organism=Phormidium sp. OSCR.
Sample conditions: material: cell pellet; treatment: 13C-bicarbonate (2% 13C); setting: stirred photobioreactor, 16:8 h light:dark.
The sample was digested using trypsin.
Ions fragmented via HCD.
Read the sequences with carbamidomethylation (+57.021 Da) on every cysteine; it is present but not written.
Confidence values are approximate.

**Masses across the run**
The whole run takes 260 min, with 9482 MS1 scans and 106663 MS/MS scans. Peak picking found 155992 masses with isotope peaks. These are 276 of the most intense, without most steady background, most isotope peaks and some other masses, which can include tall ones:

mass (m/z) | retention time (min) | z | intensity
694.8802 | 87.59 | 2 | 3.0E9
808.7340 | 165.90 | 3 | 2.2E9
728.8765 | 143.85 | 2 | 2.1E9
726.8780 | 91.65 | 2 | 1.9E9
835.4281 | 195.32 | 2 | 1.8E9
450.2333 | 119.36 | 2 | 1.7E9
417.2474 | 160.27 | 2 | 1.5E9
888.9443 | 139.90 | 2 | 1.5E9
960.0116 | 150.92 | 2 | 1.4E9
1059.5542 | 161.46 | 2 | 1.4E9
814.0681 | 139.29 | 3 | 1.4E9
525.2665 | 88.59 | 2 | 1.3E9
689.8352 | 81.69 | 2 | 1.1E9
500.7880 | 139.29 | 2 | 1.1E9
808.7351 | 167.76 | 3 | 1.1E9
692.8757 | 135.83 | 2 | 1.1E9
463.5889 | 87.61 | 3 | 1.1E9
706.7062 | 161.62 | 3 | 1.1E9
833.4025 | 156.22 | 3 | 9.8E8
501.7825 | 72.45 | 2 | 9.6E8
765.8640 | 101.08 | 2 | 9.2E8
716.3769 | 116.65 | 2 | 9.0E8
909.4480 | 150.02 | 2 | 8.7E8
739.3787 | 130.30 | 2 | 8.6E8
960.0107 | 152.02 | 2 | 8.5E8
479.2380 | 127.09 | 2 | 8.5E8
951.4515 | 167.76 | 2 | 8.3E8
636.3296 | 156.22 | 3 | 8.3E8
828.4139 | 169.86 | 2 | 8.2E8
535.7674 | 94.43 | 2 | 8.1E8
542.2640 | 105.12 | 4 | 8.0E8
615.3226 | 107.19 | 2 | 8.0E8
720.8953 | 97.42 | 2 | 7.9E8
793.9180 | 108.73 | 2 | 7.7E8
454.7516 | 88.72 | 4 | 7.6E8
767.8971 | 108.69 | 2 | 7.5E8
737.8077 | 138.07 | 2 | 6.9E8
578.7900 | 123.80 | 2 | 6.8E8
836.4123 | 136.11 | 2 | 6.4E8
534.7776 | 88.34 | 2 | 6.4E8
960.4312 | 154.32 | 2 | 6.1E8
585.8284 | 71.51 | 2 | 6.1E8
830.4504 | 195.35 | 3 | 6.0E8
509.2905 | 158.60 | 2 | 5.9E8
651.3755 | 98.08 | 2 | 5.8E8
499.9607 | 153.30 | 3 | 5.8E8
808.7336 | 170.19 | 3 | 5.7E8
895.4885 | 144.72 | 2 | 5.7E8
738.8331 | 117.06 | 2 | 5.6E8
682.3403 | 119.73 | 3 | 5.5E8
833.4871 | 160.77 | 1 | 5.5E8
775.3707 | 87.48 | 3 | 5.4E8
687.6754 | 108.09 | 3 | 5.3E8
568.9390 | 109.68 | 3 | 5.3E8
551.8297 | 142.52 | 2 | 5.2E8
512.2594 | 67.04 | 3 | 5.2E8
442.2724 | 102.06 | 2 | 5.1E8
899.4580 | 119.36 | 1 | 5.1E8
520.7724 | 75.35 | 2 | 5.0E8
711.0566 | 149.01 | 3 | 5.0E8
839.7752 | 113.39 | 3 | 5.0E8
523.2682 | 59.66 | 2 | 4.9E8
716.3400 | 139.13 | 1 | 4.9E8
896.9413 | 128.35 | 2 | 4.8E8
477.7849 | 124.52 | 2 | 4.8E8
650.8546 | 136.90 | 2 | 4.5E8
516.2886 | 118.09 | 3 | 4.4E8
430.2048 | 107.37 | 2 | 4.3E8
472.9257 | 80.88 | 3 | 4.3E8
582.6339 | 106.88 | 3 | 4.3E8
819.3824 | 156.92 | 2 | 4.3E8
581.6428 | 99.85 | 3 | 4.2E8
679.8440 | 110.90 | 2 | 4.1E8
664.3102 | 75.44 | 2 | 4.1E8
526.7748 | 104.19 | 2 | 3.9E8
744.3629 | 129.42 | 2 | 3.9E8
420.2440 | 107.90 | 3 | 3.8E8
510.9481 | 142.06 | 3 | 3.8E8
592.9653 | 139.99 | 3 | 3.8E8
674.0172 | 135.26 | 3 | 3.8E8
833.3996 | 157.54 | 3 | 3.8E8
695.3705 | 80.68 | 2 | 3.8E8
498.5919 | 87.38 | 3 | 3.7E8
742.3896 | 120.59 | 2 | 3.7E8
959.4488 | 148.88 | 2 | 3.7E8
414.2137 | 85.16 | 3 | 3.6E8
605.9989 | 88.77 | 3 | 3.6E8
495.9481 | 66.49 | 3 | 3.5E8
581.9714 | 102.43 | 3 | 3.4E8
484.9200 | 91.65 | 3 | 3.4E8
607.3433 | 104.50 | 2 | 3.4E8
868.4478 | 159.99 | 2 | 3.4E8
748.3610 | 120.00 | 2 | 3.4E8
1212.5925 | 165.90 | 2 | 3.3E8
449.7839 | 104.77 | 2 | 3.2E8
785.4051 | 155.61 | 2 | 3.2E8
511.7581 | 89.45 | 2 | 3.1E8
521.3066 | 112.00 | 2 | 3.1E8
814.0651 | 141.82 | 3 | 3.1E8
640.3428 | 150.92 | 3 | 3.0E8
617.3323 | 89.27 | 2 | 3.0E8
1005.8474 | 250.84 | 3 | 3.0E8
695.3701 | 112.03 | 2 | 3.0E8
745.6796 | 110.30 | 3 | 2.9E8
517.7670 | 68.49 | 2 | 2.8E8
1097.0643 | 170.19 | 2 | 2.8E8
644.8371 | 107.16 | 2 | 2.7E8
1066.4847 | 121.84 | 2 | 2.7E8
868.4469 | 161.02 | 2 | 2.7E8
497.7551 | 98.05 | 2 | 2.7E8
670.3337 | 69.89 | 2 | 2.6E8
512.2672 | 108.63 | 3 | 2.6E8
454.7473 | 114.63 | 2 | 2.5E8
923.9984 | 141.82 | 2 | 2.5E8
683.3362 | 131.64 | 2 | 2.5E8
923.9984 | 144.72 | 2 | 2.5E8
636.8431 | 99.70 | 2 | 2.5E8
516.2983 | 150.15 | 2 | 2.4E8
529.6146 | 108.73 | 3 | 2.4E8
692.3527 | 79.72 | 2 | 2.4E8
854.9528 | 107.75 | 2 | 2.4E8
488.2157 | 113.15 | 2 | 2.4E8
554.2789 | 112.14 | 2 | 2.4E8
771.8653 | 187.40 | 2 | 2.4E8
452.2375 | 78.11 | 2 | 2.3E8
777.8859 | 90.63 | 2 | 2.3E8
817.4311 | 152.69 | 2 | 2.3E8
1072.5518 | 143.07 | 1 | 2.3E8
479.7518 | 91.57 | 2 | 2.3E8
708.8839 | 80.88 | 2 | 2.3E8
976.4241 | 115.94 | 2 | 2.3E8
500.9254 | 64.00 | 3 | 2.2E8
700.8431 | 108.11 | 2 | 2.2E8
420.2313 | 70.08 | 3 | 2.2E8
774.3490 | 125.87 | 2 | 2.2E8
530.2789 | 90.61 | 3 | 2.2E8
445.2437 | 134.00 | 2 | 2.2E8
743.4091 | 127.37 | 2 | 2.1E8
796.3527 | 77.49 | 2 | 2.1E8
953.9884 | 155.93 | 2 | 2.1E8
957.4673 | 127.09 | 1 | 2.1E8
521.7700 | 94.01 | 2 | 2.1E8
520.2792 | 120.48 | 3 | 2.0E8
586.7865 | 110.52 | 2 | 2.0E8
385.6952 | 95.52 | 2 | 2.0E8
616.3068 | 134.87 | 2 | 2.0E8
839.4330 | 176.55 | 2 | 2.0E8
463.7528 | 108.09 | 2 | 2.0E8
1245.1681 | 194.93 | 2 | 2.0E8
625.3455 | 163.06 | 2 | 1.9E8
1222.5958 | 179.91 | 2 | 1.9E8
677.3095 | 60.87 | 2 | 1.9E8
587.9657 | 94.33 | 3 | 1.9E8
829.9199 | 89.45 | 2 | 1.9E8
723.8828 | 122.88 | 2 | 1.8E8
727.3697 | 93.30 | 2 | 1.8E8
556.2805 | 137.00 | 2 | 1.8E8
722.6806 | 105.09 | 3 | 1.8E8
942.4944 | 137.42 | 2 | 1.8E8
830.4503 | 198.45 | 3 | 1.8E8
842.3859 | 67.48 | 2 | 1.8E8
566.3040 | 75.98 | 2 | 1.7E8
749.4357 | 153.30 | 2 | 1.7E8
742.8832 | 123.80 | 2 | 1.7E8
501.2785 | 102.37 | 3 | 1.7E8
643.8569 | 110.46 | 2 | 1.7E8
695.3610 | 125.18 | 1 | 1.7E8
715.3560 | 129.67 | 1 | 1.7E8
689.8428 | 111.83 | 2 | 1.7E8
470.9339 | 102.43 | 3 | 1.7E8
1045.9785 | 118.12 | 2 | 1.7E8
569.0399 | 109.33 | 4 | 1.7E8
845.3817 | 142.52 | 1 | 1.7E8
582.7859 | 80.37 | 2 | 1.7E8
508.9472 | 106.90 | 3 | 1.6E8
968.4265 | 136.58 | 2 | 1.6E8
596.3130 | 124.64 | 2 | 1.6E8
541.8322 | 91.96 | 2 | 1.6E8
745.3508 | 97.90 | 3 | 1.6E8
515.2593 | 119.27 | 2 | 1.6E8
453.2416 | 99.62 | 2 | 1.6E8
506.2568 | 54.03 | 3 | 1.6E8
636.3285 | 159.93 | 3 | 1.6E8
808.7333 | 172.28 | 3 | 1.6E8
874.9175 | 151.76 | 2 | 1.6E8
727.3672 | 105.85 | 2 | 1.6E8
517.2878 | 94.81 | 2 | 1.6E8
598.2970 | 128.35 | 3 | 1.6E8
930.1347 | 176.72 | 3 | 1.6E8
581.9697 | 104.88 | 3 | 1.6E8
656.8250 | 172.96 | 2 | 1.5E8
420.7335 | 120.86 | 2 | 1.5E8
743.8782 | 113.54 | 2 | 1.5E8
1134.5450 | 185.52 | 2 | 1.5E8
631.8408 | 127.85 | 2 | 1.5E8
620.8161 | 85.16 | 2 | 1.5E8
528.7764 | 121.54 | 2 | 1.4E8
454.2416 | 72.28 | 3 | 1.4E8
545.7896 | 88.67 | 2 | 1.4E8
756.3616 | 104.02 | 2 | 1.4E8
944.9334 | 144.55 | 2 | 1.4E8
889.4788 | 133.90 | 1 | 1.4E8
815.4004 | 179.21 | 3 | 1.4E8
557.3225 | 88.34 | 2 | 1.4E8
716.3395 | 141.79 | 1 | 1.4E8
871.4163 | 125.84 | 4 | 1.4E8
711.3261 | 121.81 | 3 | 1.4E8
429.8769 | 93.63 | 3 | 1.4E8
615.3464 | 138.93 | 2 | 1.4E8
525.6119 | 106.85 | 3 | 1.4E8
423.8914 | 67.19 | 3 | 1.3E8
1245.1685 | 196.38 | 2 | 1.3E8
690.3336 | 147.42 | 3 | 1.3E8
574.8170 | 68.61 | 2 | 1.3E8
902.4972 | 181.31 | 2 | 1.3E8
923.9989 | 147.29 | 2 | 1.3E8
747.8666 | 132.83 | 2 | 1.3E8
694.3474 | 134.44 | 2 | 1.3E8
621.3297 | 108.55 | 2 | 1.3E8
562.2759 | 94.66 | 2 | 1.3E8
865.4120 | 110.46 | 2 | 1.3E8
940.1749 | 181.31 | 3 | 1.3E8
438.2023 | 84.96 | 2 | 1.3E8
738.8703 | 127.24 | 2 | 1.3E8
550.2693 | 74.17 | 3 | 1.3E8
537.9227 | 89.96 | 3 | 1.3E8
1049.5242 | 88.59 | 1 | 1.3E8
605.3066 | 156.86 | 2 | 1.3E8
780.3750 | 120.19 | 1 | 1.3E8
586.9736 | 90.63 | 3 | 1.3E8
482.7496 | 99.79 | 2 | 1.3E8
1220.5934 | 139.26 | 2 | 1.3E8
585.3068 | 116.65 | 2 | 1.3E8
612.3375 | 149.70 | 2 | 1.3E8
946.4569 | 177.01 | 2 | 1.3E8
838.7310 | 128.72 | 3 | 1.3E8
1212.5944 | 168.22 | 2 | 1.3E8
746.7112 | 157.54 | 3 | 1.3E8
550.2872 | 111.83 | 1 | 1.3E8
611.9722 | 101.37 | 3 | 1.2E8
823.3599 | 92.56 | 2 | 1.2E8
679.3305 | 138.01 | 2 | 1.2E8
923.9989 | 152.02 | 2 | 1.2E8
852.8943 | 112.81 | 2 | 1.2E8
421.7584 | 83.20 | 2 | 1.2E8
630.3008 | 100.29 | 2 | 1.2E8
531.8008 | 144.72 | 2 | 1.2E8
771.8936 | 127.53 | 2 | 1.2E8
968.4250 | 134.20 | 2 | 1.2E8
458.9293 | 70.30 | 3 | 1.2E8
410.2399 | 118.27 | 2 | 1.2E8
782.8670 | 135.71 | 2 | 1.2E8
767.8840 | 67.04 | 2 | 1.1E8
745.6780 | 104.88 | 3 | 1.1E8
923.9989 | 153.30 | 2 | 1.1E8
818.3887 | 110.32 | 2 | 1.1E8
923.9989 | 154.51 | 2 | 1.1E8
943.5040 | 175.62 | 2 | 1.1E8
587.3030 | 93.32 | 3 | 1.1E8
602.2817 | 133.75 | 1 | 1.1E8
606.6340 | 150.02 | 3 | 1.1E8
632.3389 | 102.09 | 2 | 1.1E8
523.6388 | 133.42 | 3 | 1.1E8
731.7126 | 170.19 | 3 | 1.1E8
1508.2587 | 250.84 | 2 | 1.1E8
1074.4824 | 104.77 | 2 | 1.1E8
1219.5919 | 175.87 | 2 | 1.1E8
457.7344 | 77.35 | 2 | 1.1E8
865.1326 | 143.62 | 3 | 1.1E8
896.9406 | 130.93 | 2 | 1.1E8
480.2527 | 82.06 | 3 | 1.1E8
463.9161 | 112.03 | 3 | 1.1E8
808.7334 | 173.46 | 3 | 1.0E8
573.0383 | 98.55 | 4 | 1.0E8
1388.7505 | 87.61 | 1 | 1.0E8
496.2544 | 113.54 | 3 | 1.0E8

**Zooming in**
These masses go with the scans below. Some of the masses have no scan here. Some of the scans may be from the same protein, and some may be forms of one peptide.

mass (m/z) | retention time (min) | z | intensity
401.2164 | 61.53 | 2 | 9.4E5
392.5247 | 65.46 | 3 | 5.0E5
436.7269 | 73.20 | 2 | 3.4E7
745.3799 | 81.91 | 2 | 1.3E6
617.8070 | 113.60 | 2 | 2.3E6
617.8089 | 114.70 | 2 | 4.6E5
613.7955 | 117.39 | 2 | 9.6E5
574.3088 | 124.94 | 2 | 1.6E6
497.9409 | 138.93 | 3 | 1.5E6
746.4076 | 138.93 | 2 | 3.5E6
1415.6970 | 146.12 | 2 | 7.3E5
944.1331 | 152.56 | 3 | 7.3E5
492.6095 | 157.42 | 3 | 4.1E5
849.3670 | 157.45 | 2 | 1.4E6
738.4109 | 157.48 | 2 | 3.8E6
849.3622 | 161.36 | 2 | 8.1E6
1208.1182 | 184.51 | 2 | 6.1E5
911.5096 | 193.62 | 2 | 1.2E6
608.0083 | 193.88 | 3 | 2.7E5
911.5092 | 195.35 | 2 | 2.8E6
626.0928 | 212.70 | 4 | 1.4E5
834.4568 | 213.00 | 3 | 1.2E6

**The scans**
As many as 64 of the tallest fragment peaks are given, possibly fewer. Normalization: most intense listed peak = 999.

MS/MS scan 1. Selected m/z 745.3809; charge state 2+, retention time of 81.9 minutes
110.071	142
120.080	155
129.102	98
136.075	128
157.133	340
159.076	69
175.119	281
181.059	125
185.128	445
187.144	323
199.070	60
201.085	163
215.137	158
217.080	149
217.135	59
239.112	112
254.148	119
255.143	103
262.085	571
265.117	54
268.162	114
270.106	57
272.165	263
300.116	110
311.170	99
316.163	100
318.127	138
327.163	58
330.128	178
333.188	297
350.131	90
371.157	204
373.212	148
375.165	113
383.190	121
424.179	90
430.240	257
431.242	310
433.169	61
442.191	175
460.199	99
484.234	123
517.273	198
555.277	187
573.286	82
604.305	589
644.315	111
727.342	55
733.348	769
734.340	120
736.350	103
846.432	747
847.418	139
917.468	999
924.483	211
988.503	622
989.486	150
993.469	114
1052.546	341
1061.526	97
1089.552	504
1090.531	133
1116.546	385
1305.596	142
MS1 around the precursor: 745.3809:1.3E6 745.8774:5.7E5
Top candidate: LASETAALESGSSPR(me) (confidence 25%)
What each peak is: 517.273 is y5; 604.305 is y6; 733.348 is y7; 846.432 is y8; 917.468 is y9; 988.503 is y10; 1089.552 is y11; 185.128 is b2; 573.286 is b6; 254.148 is b3-H2O; 383.190 is b4-H2O; 555.277 is b6-H2O; 157.133 is a2; 159.076 is internal AS; 199.070 is internal SE-H2O; 217.080 is internal SE; 300.116 is internal SET-H2O; 318.127 is internal SET

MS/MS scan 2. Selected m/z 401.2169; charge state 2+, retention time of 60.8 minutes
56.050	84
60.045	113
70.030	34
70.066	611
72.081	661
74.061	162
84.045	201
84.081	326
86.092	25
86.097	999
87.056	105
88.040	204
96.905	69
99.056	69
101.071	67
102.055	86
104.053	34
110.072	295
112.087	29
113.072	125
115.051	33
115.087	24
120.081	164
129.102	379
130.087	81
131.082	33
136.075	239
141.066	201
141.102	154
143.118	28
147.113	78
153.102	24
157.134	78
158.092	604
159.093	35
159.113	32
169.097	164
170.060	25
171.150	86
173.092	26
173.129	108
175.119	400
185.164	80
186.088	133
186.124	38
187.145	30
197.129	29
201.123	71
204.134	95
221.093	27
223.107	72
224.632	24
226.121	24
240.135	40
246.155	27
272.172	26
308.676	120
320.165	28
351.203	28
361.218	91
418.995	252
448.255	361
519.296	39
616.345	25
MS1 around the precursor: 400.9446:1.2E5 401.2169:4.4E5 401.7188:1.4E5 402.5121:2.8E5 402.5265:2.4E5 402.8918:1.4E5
Top candidate: NAPAPFGK (confidence 99%)
What each peak is: 147.113 is y1; 204.134 is y2; 351.203 is y3; 448.255 is y4; 224.632 is y4²⁺; 519.296 is y5; 616.345 is y6; 308.676 is y6²⁺; 186.088 is b2; 129.102 is y1-H2O; 130.087 is y1-NH3; 186.124 is y2-H2O; 87.056 is a1; 158.092 is a2; 240.135 is internal APA; 70.066 is P immonium; 84.081 is K-NH3 immonium; 120.081 is F immonium

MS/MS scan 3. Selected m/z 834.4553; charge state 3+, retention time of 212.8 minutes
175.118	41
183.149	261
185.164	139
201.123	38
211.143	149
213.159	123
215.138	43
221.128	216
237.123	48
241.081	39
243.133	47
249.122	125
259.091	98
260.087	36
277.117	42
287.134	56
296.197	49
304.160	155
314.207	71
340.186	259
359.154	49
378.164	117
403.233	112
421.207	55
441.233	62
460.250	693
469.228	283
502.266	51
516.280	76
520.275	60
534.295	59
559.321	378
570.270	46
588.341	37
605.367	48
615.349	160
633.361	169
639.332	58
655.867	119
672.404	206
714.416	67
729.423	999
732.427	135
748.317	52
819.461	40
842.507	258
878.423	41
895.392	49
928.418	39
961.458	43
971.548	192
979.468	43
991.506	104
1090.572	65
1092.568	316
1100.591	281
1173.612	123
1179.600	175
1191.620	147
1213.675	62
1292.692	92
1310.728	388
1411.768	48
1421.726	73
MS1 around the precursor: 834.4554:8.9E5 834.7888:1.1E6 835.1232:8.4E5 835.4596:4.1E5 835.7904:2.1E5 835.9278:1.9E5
Top candidate: LVTYGVVSGDVTPIEEIGLVGVRE (confidence 99%)
What each peak is: 304.160 is y2; 403.233 is y3; 460.250 is y4; 559.321 is y5; 672.404 is y6; 729.423 is y7; 842.507 is y8; 971.548 is y9; 1100.591 is y10; 1213.675 is y11; 1310.728 is y12; 655.867 is y12²⁺; 1411.768 is y13; 213.159 is b2; 314.207 is b3; 534.295 is b5; 633.361 is b6; 732.427 is b7; 819.461 is b8; 991.506 is b10; 1090.572 is b11; 1191.620 is b12; 287.134 is y2-NH3; 296.197 is b3-H2O; 516.280 is b5-H2O; 615.349 is b6-H2O; 714.416 is b7-H2O; 1173.612 is b12-H2O; 185.164 is a2; 605.367 is a6; 183.149 is internal PI-CO; 201.123 is internal VT; 211.143 is internal PI; 215.138 is internal IE-CO; 241.081 is internal EE-H2O; 243.133 is internal IE; 259.091 is internal EE; 260.087 is internal SGD; 340.186 is internal PIE; 359.154 is internal VSGD; 421.207 is internal VTYG; 441.233 is internal TPIE; 469.228 is internal PIEE; 639.332 is internal PIEEIG

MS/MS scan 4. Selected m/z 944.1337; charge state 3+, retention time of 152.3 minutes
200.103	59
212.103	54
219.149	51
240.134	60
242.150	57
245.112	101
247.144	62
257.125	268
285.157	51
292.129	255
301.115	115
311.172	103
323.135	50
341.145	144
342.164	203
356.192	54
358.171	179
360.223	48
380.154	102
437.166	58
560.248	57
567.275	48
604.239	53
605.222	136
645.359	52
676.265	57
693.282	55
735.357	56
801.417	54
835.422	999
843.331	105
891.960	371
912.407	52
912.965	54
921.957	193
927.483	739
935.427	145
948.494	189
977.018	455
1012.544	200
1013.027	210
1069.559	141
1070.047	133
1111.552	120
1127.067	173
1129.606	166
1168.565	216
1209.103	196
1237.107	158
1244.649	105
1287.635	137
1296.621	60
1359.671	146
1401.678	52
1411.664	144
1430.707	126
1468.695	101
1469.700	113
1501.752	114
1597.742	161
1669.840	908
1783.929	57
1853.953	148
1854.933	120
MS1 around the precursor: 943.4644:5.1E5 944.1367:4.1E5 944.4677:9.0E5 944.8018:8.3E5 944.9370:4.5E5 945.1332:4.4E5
Top candidate: GQATGYDNAVALPAAADDEEIIRENVK (confidence 99%)
What each peak is: 360.223 is y3; 645.359 is y5; 1129.606 is y9; 1244.649 is y10; 1359.671 is y11; 1430.707 is y12; 1501.752 is y13; 1669.840 is y15; 835.422 is y15²⁺; 891.960 is y16²⁺; 1853.953 is y17; 927.483 is y17²⁺; 977.018 is y18²⁺; 1012.544 is y19²⁺; 1069.559 is y20²⁺; 1127.067 is y21²⁺; 1237.107 is y23²⁺; 1287.635 is y24²⁺; 257.125 is b3; 358.171 is b4; 693.282 is b7; 341.145 is b4-NH3; 560.248 is b6-H2O; 676.265 is b7-NH3; 200.103 is internal QA; 240.134 is internal PAA; 242.150 is internal AVA; 285.157 is internal NAV; 301.115 is internal DNA; 311.172 is internal PAAA; 356.192 is internal NAVA; 437.166 is internal TGYD

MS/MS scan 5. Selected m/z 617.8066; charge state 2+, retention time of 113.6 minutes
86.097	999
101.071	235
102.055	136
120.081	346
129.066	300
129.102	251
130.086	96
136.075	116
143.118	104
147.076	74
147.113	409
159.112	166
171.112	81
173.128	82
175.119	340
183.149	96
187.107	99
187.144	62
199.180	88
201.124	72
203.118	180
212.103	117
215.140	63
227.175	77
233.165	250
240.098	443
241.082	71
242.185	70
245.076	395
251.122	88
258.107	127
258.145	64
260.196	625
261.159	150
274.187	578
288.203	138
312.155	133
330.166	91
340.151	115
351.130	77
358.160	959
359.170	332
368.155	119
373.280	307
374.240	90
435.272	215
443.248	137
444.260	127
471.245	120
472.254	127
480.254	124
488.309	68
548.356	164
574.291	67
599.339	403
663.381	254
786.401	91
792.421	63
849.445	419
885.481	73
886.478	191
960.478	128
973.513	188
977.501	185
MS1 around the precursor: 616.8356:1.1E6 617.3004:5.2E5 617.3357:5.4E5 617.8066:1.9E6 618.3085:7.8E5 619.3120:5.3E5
Top candidate: EQQGEDLFLR (confidence 99%)
What each peak is: 175.119 is y1; 288.203 is y2; 435.272 is y3; 548.356 is y4; 663.381 is y5; 792.421 is y6; 849.445 is y7; 977.501 is y8; 258.107 is b2; 960.478 is y8-NH3; 480.254 is y8-H2O²⁺; 240.098 is b2-H2O; 241.082 is b2-NH3; 368.155 is b3-H2O; 102.055 is a1; 340.151 is internal EDL-H2O; 358.160 is internal EDL; 86.097 is L/I immonium; 101.071 is Q immonium; 120.081 is F immonium

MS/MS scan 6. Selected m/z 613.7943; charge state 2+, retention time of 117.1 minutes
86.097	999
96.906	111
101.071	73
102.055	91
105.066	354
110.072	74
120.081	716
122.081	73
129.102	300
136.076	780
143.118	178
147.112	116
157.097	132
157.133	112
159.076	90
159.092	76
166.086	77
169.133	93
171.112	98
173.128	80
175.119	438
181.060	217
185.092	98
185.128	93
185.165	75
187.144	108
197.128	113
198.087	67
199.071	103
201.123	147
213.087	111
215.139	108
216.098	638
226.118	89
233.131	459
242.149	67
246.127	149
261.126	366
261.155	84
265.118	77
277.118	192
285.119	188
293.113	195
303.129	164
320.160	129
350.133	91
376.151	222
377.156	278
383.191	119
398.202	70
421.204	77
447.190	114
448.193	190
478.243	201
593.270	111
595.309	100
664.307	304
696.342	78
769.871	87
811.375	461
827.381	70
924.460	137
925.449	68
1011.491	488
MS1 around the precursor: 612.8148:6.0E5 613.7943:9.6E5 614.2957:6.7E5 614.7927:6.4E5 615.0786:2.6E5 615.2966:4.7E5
Top candidate: SQSLFADAMTR (confidence 99%)
What each peak is: 175.119 is y1; 478.243 is y4; 593.270 is y5; 664.307 is y6; 811.375 is y7; 924.460 is y8; 1011.491 is y9; 216.098 is b2; 303.129 is b3; 198.087 is b2-H2O; 199.071 is b2-NH3; 285.119 is b3-H2O; 398.202 is b4-H2O; 173.128 is internal SL-CO; 201.123 is internal SL; 86.097 is L/I immonium; 101.071 is Q immonium; 120.081 is F immonium

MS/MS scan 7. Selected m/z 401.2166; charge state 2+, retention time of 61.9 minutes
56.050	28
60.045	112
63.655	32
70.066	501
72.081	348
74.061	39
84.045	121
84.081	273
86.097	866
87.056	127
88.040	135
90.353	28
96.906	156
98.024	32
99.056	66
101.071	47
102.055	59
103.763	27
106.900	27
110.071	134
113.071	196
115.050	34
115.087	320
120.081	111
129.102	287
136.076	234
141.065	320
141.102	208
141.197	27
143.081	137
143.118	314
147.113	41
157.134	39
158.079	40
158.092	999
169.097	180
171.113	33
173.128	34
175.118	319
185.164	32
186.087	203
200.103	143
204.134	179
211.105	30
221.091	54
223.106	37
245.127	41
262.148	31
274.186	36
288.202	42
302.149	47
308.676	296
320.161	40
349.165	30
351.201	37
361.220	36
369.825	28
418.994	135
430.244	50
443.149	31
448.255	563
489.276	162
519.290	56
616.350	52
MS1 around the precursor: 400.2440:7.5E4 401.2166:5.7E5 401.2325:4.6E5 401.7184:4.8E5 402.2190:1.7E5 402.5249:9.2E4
The same precursor as scan 2. The peaks in common include that scan's b2, y1, y2, y3, y4, y5, y6 and y6²⁺.
Top candidate: NAPAPFGK (confidence 99%)
What each peak is: 147.113 is y1; 204.134 is y2; 351.201 is y3; 448.255 is y4; 519.290 is y5; 616.350 is y6; 308.676 is y6²⁺; 186.087 is b2; 129.102 is y1-H2O; 430.244 is y4-H2O; 87.056 is a1; 158.092 is a2; 302.149 is internal PFG; 70.066 is P immonium; 84.081 is K-NH3 immonium; 120.081 is F immonium

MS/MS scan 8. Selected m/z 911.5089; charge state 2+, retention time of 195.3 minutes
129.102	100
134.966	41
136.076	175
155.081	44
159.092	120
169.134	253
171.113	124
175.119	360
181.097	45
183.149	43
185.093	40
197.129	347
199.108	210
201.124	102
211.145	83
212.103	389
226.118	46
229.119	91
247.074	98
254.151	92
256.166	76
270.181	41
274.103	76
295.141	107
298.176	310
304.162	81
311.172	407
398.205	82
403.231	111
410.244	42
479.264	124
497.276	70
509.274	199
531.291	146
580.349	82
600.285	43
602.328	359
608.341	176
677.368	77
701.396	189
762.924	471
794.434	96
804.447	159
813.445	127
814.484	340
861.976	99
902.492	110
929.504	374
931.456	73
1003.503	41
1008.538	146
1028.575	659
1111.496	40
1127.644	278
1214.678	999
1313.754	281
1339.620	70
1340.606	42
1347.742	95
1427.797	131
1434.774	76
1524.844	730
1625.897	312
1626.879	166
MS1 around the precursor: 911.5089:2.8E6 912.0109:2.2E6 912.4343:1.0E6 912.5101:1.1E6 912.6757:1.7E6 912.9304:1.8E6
Top candidate: VPTPNVSVVDLVAQVER (confidence 99%)
What each peak is: 175.119 is y1; 304.162 is y2; 403.231 is y3; 531.291 is y4; 602.328 is y5; 701.396 is y6; 814.484 is y7; 929.504 is y8; 1028.575 is y9; 1127.644 is y10; 1214.678 is y11; 1313.754 is y12; 1427.797 is y13; 1524.844 is y14; 762.924 is y14²⁺; 1625.897 is y15; 813.445 is y15²⁺; 861.976 is y16²⁺; 197.129 is b2; 298.176 is b3; 509.274 is b5; 608.341 is b6; 1008.538 is b10; 804.447 is y15-H2O²⁺; 677.368 is b7-H2O; 169.134 is a2; 270.181 is a3; 580.349 is a6; 171.113 is internal VA; 181.097 is internal PT-H2O; 199.108 is internal PT; 201.124 is internal DL-CO; 212.103 is internal PN; 229.119 is internal DL; 311.172 is internal PNV; 398.205 is internal PNVS; 497.276 is internal PNVSV

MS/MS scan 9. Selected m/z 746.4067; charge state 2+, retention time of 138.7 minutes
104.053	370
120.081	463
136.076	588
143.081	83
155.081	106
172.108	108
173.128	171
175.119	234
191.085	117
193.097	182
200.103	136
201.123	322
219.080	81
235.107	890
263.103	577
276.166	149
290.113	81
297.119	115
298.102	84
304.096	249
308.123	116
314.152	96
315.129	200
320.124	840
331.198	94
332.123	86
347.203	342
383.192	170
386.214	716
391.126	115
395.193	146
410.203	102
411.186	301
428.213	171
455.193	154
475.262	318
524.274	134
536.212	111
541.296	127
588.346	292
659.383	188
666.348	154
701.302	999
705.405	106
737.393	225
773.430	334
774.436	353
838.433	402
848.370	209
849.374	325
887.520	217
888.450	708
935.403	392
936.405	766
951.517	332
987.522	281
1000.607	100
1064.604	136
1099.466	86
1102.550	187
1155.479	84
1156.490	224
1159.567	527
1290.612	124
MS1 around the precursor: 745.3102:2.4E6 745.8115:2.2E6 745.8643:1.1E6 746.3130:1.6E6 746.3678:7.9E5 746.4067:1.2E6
Top candidate: QADLLITAGTITM(ox)K (confidence 95%)
What each peak is: 395.193 is y3; 666.348 is y6; 838.433 is y8; 951.517 is y9; 1064.604 is y10; 200.103 is b2; 315.129 is b3; 428.213 is b4; 541.296 is b5; 331.198 is y3-CH4SO; 774.436 is y8-CH4SO; 887.520 is y9-CH4SO; 1000.607 is y10-CH4SO; 297.119 is b3-H2O; 298.102 is b3-NH3; 410.203 is b4-H2O; 411.186 is b4-NH3; 524.274 is b5-NH3; 172.108 is a2; 104.053 is M immonium

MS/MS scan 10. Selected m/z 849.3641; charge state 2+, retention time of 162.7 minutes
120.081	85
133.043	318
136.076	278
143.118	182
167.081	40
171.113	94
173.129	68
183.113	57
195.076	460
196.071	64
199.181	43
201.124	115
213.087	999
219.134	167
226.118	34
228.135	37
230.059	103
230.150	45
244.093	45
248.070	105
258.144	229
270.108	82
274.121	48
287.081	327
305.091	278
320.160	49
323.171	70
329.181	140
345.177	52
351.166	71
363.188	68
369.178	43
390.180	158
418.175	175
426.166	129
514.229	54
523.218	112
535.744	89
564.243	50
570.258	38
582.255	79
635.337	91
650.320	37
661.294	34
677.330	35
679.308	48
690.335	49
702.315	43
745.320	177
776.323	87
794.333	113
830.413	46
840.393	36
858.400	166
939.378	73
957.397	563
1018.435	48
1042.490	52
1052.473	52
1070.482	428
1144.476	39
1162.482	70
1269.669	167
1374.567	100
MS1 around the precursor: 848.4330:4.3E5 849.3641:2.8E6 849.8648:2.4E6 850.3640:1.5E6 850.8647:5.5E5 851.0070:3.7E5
Top candidate: DQESSGFAWWSGNAR (confidence 60%)
Source protein: Photosystem II CP43 reaction center protein (psbC, K9VD37, Phormidium nigroviride), if the peptide is right
What each peak is: 690.335 is y6; 244.093 is b2; 858.400 is y7-H2O; 120.081 is F immonium

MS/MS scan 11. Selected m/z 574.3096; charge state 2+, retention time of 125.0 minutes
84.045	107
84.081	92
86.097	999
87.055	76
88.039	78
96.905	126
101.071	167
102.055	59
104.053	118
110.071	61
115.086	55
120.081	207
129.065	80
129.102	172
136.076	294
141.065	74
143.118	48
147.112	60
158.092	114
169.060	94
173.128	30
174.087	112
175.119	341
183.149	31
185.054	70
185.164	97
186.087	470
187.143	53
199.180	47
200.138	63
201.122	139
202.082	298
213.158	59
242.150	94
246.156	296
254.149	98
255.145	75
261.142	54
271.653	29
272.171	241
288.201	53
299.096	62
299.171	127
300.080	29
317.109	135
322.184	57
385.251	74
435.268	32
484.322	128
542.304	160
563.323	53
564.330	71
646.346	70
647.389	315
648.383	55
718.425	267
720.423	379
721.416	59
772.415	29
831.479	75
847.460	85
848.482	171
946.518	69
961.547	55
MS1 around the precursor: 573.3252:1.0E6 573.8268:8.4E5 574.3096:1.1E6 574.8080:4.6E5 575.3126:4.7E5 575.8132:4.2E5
Top candidate: NSDLAYVLPR (confidence 99%)
What each peak is: 175.119 is y1; 272.171 is y2; 385.251 is y3; 484.322 is y4; 647.389 is y5; 718.425 is y6; 202.082 is b2; 317.109 is b3; 158.092 is y1-NH3; 255.145 is y2-NH3; 185.054 is b2-NH3; 299.096 is b3-H2O; 300.080 is b3-NH3; 87.055 is a1; 174.087 is a2; 185.164 is internal VL-CO; 213.158 is internal VL; 86.097 is L/I immonium; 88.039 is D immonium; 136.076 is Y immonium

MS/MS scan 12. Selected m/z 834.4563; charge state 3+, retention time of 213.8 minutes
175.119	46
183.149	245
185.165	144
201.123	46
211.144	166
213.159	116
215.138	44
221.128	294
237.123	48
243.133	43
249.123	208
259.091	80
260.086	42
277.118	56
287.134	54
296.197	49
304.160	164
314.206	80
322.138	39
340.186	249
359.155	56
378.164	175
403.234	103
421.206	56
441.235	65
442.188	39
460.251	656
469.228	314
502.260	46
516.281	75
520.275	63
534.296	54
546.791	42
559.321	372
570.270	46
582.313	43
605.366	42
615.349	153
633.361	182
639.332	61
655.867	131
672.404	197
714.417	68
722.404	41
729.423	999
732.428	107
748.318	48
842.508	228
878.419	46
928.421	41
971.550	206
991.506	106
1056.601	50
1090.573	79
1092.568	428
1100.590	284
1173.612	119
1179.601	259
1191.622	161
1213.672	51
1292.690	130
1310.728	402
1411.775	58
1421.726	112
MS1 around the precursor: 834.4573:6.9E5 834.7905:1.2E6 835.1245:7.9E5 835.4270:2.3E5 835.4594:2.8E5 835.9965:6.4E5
Same precursor as scan 3. Shared peaks include scan 3's y7, y8, y9, y10, y11, y12, y12²⁺ and y13.
Top candidate: LVTYGVVSGDVTPIEEIGLVGVRE (confidence 99%)
What each peak is: 304.160 is y2; 460.251 is y4; 559.321 is y5; 672.404 is y6; 729.423 is y7; 842.508 is y8; 971.550 is y9; 1100.590 is y10; 1213.672 is y11; 1310.728 is y12; 655.867 is y12²⁺; 1411.775 is y13; 213.159 is b2; 314.206 is b3; 534.296 is b5; 633.361 is b6; 732.428 is b7; 991.506 is b10; 1090.573 is b11; 1191.622 is b12; 287.134 is y2-NH3; 296.197 is b3-H2O; 516.281 is b5-H2O; 615.349 is b6-H2O; 714.417 is b7-H2O; 1173.612 is b12-H2O; 185.165 is a2; 605.366 is a6; 183.149 is internal PI-CO; 201.123 is internal VT; 211.144 is internal PI; 215.138 is internal IE-CO; 243.133 is internal IE; 259.091 is internal EE; 260.086 is internal SGD; 322.138 is internal TYG; 340.186 is internal PIE; 359.155 is internal VSGD; 421.206 is internal VTYG; 441.235 is internal TPIE; 469.228 is internal PIEE; 582.313 is internal PIEEI; 639.332 is internal PIEEIG

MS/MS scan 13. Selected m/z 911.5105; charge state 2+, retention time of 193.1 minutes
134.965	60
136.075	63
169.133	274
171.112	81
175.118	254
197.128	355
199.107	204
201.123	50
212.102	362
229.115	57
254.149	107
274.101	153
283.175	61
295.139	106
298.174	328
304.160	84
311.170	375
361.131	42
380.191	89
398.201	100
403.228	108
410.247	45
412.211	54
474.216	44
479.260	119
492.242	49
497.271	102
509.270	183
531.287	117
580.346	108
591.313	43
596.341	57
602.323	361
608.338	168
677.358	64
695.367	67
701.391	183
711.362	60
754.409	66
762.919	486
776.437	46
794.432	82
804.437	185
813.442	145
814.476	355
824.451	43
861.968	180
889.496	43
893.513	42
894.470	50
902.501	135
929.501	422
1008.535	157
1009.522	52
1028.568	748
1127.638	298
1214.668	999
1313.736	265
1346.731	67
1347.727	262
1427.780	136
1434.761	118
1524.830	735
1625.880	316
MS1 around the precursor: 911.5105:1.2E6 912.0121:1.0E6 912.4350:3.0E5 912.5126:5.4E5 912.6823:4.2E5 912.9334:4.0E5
The same precursor as scan 8, but 2 min earlier. The peaks in common include that scan's y11, y12, y13, y14, y14²⁺, y15, y15²⁺ and y16²⁺.
Top candidate: VPTPNVSVVDLVAQVER (confidence 99%)
What each peak is: 175.118 is y1; 304.160 is y2; 403.228 is y3; 531.287 is y4; 602.323 is y5; 701.391 is y6; 814.476 is y7; 929.501 is y8; 1028.568 is y9; 1127.638 is y10; 1214.668 is y11; 1313.736 is y12; 1427.780 is y13; 1524.830 is y14; 762.919 is y14²⁺; 1625.880 is y15; 813.442 is y15²⁺; 861.968 is y16²⁺; 197.128 is b2; 298.174 is b3; 509.270 is b5; 608.338 is b6; 695.367 is b7; 794.432 is b8; 893.513 is b9; 1008.535 is b10; 754.409 is y14-NH3²⁺; 804.437 is y15-H2O²⁺; 492.242 is b5-NH3; 591.313 is b6-NH3; 677.358 is b7-H2O; 169.133 is a2; 580.346 is a6; 902.501 is prec-H2O²⁺; 171.112 is internal VA; 199.107 is internal PT; 201.123 is internal DL-CO; 212.102 is internal PN; 229.115 is internal DL; 311.170 is internal PNV; 398.201 is internal PNVS; 497.271 is internal PNVSV; 596.341 is internal PNVSVV

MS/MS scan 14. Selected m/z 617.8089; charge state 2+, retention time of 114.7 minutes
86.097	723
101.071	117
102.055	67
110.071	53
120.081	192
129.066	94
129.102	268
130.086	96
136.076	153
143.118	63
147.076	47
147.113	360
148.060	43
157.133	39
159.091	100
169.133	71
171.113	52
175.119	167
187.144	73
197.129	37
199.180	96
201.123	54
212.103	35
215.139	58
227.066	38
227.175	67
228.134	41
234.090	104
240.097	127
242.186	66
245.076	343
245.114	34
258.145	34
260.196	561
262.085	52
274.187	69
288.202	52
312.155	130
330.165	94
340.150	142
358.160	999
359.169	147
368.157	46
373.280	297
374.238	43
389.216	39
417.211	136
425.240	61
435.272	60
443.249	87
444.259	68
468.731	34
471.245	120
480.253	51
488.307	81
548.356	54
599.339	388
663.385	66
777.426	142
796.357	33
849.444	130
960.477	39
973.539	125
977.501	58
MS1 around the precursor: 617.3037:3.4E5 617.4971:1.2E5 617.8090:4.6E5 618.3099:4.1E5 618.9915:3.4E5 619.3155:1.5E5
Same precursor as scan 5. Shared peaks include scan 5's y1, y2, y3, y4, y5, y7 and y8.
Top candidate: EQQGEDLFLR (confidence 99%)
What each peak is: 175.119 is y1; 288.202 is y2; 435.272 is y3; 548.356 is y4; 663.385 is y5; 849.444 is y7; 977.501 is y8; 960.477 is y8-NH3; 480.253 is y8-H2O²⁺; 240.097 is b2-H2O; 368.157 is b3-H2O; 102.055 is a1; 340.150 is internal EDL-H2O; 358.160 is internal EDL; 86.097 is L/I immonium; 101.071 is Q immonium; 120.081 is F immonium

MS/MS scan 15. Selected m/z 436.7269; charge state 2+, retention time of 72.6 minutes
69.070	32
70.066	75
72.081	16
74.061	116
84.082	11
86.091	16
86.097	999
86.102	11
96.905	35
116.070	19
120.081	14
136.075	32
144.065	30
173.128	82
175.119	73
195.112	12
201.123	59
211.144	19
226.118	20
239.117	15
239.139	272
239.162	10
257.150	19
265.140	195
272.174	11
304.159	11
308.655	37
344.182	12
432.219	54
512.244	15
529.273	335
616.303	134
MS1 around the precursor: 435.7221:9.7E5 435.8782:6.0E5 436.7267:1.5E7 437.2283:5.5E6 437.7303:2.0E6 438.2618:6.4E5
Top candidate: (ac)-TISPQER (confidence 99%)
What each peak is: 175.119 is y1; 304.159 is y2; 432.219 is y3; 529.273 is y4; 265.140 is y4²⁺; 616.303 is y5; 308.655 is y5²⁺; 144.065 is b1; 257.150 is b2; 344.182 is b3; 512.244 is y4-NH3; 239.139 is b2-H2O; 116.070 is a1; 173.128 is internal IS-CO; 201.123 is internal IS; 226.118 is internal PQ; 70.066 is P immonium; 74.061 is T immonium; 86.097 is L/I immonium

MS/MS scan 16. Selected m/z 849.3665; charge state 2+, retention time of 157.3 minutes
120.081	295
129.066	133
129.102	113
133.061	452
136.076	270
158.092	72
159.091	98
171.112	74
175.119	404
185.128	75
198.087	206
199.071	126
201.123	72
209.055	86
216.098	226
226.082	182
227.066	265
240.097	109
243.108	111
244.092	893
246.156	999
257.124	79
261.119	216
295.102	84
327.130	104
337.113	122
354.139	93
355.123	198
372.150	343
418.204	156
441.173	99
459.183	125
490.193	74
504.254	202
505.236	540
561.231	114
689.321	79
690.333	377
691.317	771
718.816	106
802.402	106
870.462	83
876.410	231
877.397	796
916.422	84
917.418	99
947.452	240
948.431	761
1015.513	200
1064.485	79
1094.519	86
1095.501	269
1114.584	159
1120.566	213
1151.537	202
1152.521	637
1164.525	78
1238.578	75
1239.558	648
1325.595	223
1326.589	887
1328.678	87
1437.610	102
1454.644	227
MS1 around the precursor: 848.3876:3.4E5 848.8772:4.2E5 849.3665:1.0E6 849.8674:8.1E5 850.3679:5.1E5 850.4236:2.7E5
Top candidate: DQESSGFAWWSGNAR (confidence 99%)
Source protein: Photosystem II CP43 reaction center protein (psbC, K9VD37, Phormidium nigroviride)
What each peak is: 175.119 is y1; 246.156 is y2; 504.254 is y5; 690.333 is y6; 876.410 is y7; 947.452 is y8; 1094.519 is y9; 1151.537 is y10; 1238.578 is y11; 1325.595 is y12; 1454.644 is y13; 244.092 is b2; 158.092 is y1-NH3; 1437.610 is y13-NH3; 718.816 is y13-H2O²⁺; 226.082 is b2-H2O; 227.066 is b2-NH3; 355.123 is b3-H2O; 216.098 is a2; 243.108 is internal GNA; 120.081 is F immonium; 159.091 is W immonium

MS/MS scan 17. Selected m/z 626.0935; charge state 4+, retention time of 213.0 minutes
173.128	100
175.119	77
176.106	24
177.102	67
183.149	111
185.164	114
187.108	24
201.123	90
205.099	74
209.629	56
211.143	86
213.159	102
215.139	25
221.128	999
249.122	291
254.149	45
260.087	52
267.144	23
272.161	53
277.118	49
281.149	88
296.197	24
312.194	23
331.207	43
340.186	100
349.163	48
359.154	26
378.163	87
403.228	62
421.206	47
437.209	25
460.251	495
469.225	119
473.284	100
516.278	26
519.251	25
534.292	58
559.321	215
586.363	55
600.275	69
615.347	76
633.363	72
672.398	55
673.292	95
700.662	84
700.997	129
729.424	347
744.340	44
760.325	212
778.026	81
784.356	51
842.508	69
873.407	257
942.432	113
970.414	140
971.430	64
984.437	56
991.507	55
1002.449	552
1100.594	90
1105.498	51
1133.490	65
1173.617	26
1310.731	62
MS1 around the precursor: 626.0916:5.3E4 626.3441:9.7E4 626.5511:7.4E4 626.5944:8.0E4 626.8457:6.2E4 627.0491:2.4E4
Same neutral mass as scan 3, in a different charge state and at about the same time. Shared peaks include that scan's y3, y4, y5, y6, y7, y8, y10 and y12.
Top candidate: LVTYGVVSGDVTPIEEIGLVGVRE (confidence 99%)
What each peak is: 403.228 is y3; 460.251 is y4; 559.321 is y5; 672.398 is y6; 729.424 is y7; 842.508 is y8; 1100.594 is y10; 1310.731 is y12; 213.159 is b2; 534.292 is b5; 633.363 is b6; 991.507 is b10; 296.197 is b3-H2O; 516.278 is b5-H2O; 615.347 is b6-H2O; 1173.617 is b12-H2O; 185.164 is a2; 260.087 is internal SGD; 312.194 is internal TPI; 340.186 is internal PIE; 359.154 is internal VSGD; 421.206 is internal VTYG; 469.225 is internal PIEE

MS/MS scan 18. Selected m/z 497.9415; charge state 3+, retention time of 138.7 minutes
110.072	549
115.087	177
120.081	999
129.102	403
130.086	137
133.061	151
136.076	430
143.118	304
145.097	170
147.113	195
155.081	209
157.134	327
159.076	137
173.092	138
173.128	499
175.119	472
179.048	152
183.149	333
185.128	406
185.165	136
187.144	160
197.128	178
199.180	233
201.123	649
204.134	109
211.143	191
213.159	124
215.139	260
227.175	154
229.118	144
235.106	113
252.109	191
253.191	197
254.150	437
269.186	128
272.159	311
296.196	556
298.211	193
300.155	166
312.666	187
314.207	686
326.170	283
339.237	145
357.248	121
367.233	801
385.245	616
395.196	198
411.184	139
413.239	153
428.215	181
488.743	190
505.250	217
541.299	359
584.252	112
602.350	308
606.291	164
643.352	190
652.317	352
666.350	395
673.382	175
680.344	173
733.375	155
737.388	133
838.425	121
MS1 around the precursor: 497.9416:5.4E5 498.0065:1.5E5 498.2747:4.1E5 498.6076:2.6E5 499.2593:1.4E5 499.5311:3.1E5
The same neutral mass as scan 9, at another charge and at about the same time. Recurring here: that scan's b4, b5, y3 and y6.
Top candidate: QADLLITAGTITM(ox)K (confidence 85%)
What each peak is: 147.113 is y1; 395.196 is y3; 666.350 is y6; 737.388 is y7; 428.215 is b4; 541.299 is b5; 129.102 is y1-H2O; 130.086 is y1-NH3; 602.350 is y6-CH4SO; 411.184 is b4-NH3

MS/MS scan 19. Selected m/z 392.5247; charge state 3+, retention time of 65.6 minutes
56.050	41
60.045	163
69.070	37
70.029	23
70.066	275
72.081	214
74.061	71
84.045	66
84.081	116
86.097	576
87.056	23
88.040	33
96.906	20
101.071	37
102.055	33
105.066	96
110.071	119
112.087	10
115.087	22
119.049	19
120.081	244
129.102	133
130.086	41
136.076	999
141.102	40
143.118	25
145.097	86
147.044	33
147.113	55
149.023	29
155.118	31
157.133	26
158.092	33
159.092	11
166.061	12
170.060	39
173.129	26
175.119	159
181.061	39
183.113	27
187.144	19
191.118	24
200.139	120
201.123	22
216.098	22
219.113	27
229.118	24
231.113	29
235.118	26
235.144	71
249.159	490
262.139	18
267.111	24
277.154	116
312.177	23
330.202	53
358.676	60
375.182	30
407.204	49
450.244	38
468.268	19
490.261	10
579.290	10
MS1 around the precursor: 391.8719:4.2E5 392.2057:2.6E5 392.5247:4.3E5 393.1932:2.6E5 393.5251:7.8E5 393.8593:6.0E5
Top candidate: SQFPHEFQR (confidence 99%)
What each peak is: 175.119 is y1; 450.244 is y3; 579.290 is y4; 358.676 is y5²⁺; 407.204 is y6²⁺; 216.098 is b2; 158.092 is y1-NH3; 60.045 is a1; 70.066 is P immonium; 84.045 is E-H2O immonium; 101.071 is Q immonium; 102.055 is E immonium; 110.071 is H immonium; 112.087 is R-NH3 immonium; 120.081 is F immonium

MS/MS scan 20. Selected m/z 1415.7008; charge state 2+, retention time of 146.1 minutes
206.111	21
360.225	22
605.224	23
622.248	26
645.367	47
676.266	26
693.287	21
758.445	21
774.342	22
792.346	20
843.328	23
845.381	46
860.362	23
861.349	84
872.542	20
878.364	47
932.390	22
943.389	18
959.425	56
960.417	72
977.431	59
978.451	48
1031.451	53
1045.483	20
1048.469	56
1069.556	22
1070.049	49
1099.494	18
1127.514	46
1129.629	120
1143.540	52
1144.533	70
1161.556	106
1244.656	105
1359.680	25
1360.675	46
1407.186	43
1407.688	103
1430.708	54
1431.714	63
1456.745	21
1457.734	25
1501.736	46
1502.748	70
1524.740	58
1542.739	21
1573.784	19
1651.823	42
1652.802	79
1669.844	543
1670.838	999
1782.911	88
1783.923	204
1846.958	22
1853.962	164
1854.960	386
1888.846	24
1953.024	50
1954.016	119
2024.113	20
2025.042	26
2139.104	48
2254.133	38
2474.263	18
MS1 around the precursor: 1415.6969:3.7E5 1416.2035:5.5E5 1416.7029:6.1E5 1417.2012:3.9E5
The same neutral mass as scan 4, in a different charge state, but 6 min earlier. The peaks in common include that scan's y9, y10, y11, y12, y13, y15, y17 and y20²⁺.
Top candidate: GQATGYDNAVALPAAADDEEIIRENVK (confidence 98%)
What each peak is: 360.225 is y3; 645.367 is y5; 758.445 is y6; 1129.629 is y9; 1244.656 is y10; 1359.680 is y11; 1430.708 is y12; 1501.736 is y13; 1669.844 is y15; 1782.911 is y16; 1853.962 is y17; 1953.024 is y18; 1069.556 is y20²⁺; 693.287 is b7; 878.364 is b9; 977.431 is b10; 1048.469 is b11; 1161.556 is b12; 1651.823 is y15-H2O; 1652.802 is y15-NH3; 676.266 is b7-NH3; 860.362 is b9-H2O; 861.349 is b9-NH3; 959.425 is b10-H2O; 960.417 is b10-NH3; 1031.451 is b11-NH3; 1143.540 is b12-H2O; 1144.533 is b12-NH3; 1407.186 is prec-NH3²⁺; 1070.049 is y20²⁺ iso1; 1407.688 is prec-NH3²⁺ iso1; 1431.714 is y12 iso1; 1502.748 is y13 iso1; 1670.838 is y15 iso1

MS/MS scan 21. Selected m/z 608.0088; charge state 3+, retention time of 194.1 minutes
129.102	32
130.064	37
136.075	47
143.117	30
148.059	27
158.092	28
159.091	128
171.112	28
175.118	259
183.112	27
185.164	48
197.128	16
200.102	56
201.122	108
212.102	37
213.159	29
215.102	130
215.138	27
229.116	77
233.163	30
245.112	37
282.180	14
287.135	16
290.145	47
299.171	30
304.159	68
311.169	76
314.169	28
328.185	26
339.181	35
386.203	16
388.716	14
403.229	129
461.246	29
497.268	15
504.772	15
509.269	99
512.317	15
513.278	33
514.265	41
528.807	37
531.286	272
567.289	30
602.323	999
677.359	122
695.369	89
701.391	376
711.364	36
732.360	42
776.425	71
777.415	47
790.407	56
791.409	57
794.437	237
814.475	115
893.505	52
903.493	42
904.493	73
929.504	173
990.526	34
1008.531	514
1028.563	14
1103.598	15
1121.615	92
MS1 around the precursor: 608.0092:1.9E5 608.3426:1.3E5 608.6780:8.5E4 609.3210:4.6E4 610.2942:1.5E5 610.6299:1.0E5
The same neutral mass as scan 8, in a different charge state. Recurring here: scan 8's y2, y3, y4, y5, y6, y7, y8 and y9.
Top candidate: VPTPNVSVVDLVAQVER (confidence 99%)
What each peak is: 175.118 is y1; 304.159 is y2; 403.229 is y3; 531.286 is y4; 602.323 is y5; 701.391 is y6; 814.475 is y7; 929.504 is y8; 1028.563 is y9; 197.128 is b2; 509.269 is b5; 695.369 is b7; 794.437 is b8; 893.505 is b9; 1008.531 is b10; 1121.615 is b11; 158.092 is y1-NH3; 287.135 is y2-NH3; 386.203 is y3-NH3; 513.278 is y4-H2O; 514.265 is y4-NH3; 677.359 is b7-H2O; 776.425 is b8-H2O; 777.415 is b8-NH3; 990.526 is b10-H2O; 1103.598 is b11-H2O; 143.117 is internal VA-CO; 171.112 is internal VA; 185.164 is internal LV-CO; 200.102 is internal AQ; 201.122 is internal DL-CO; 212.102 is internal PN; 213.159 is internal LV; 215.102 is internal VD; 229.116 is internal DL; 299.171 is internal VAQ; 311.169 is internal PNV; 314.169 is internal VVD; 328.185 is internal VDL; 497.268 is internal PNVSV

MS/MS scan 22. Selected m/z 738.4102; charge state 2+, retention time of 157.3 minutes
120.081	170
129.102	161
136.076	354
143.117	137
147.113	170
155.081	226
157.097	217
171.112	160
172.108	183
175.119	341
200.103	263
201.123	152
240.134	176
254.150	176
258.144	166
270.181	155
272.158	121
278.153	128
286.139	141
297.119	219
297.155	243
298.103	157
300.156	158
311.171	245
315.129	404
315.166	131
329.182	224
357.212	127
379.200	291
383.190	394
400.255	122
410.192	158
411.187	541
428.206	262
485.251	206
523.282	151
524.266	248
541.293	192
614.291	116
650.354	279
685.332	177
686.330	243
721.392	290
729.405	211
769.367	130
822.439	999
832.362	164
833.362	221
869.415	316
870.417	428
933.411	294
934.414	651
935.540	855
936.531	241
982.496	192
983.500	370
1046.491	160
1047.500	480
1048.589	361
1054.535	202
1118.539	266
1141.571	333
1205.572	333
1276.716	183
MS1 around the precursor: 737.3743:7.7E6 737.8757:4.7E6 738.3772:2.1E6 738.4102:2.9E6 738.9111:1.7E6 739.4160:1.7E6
Compared with scan 9, the neutral mass is about 15.99 Da lighter. Shared peaks include that scan's b2, b3 and b5. Shifted by that mass: scan 9's y3 to 379.200, y6 to 650.354, y8 to 822.439.
Top candidate: QADLLITAGTITMK (confidence 95%)
What each peak is: 147.113 is y1; 278.153 is y2; 379.200 is y3; 650.354 is y6; 721.392 is y7; 822.439 is y8; 1276.716 is y12; 200.103 is b2; 315.129 is b3; 541.293 is b5; 129.102 is y1-H2O; 297.119 is b3-H2O; 298.103 is b3-NH3; 411.187 is b4-NH3; 523.282 is b5-H2O; 524.266 is b5-NH3; 172.108 is a2; 729.405 is prec-H2O²⁺; 254.150 is internal GTI-H2O; 272.158 is internal GTI; 300.156 is internal ADL

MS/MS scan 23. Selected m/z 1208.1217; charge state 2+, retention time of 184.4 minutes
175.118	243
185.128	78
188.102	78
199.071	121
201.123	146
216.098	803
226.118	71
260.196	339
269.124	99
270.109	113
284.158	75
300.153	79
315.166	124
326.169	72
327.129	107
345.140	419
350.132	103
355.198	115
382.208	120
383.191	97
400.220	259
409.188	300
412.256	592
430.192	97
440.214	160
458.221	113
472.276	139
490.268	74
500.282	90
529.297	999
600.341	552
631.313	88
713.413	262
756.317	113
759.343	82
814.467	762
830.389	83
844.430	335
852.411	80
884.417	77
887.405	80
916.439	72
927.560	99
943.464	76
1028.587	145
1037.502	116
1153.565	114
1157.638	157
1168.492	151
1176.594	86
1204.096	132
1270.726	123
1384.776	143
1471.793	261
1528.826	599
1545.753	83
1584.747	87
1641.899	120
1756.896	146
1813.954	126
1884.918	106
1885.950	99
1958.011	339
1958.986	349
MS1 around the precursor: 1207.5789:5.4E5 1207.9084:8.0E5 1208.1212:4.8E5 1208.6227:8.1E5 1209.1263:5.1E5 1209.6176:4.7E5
Top candidate: unidentified

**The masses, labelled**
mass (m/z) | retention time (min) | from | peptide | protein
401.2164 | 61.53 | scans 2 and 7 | NAPAPFGK | -
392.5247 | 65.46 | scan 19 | SQFPHEFQR | -
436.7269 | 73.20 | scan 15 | (ac)-TISPQER | -
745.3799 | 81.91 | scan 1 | LASETAALESGSSPR(me) (only a guess) | -
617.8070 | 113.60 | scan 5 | EQQGEDLFLR | -
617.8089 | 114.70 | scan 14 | EQQGEDLFLR | -
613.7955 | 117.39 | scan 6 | SQSLFADAMTR | -
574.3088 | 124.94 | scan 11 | NSDLAYVLPR | -
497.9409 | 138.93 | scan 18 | QADLLITAGTITM(ox)K | -
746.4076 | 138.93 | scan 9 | QADLLITAGTITM(ox)K | -
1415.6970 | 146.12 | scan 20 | GQATGYDNAVALPAAADDEEIIRENVK | -
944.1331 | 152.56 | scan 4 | GQATGYDNAVALPAAADDEEIIRENVK | -
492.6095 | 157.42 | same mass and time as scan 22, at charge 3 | QADLLITAGTITMK | -
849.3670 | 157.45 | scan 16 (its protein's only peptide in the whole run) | DQESSGFAWWSGNAR | psbC (rests on one peptide)
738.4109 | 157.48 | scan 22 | QADLLITAGTITMK | -
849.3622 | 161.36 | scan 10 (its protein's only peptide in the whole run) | DQESSGFAWWSGNAR (uncertain) | psbC, if the peptide is right (rests on one peptide)
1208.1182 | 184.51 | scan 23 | unknown | -
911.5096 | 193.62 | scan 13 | VPTPNVSVVDLVAQVER | -
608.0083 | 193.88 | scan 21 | VPTPNVSVVDLVAQVER | -
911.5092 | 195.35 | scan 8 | VPTPNVSVVDLVAQVER | -
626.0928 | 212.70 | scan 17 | LVTYGVVSGDVTPIEEIGLVGVRE | -
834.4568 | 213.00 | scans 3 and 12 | LVTYGVVSGDVTPIEEIGLVGVRE | -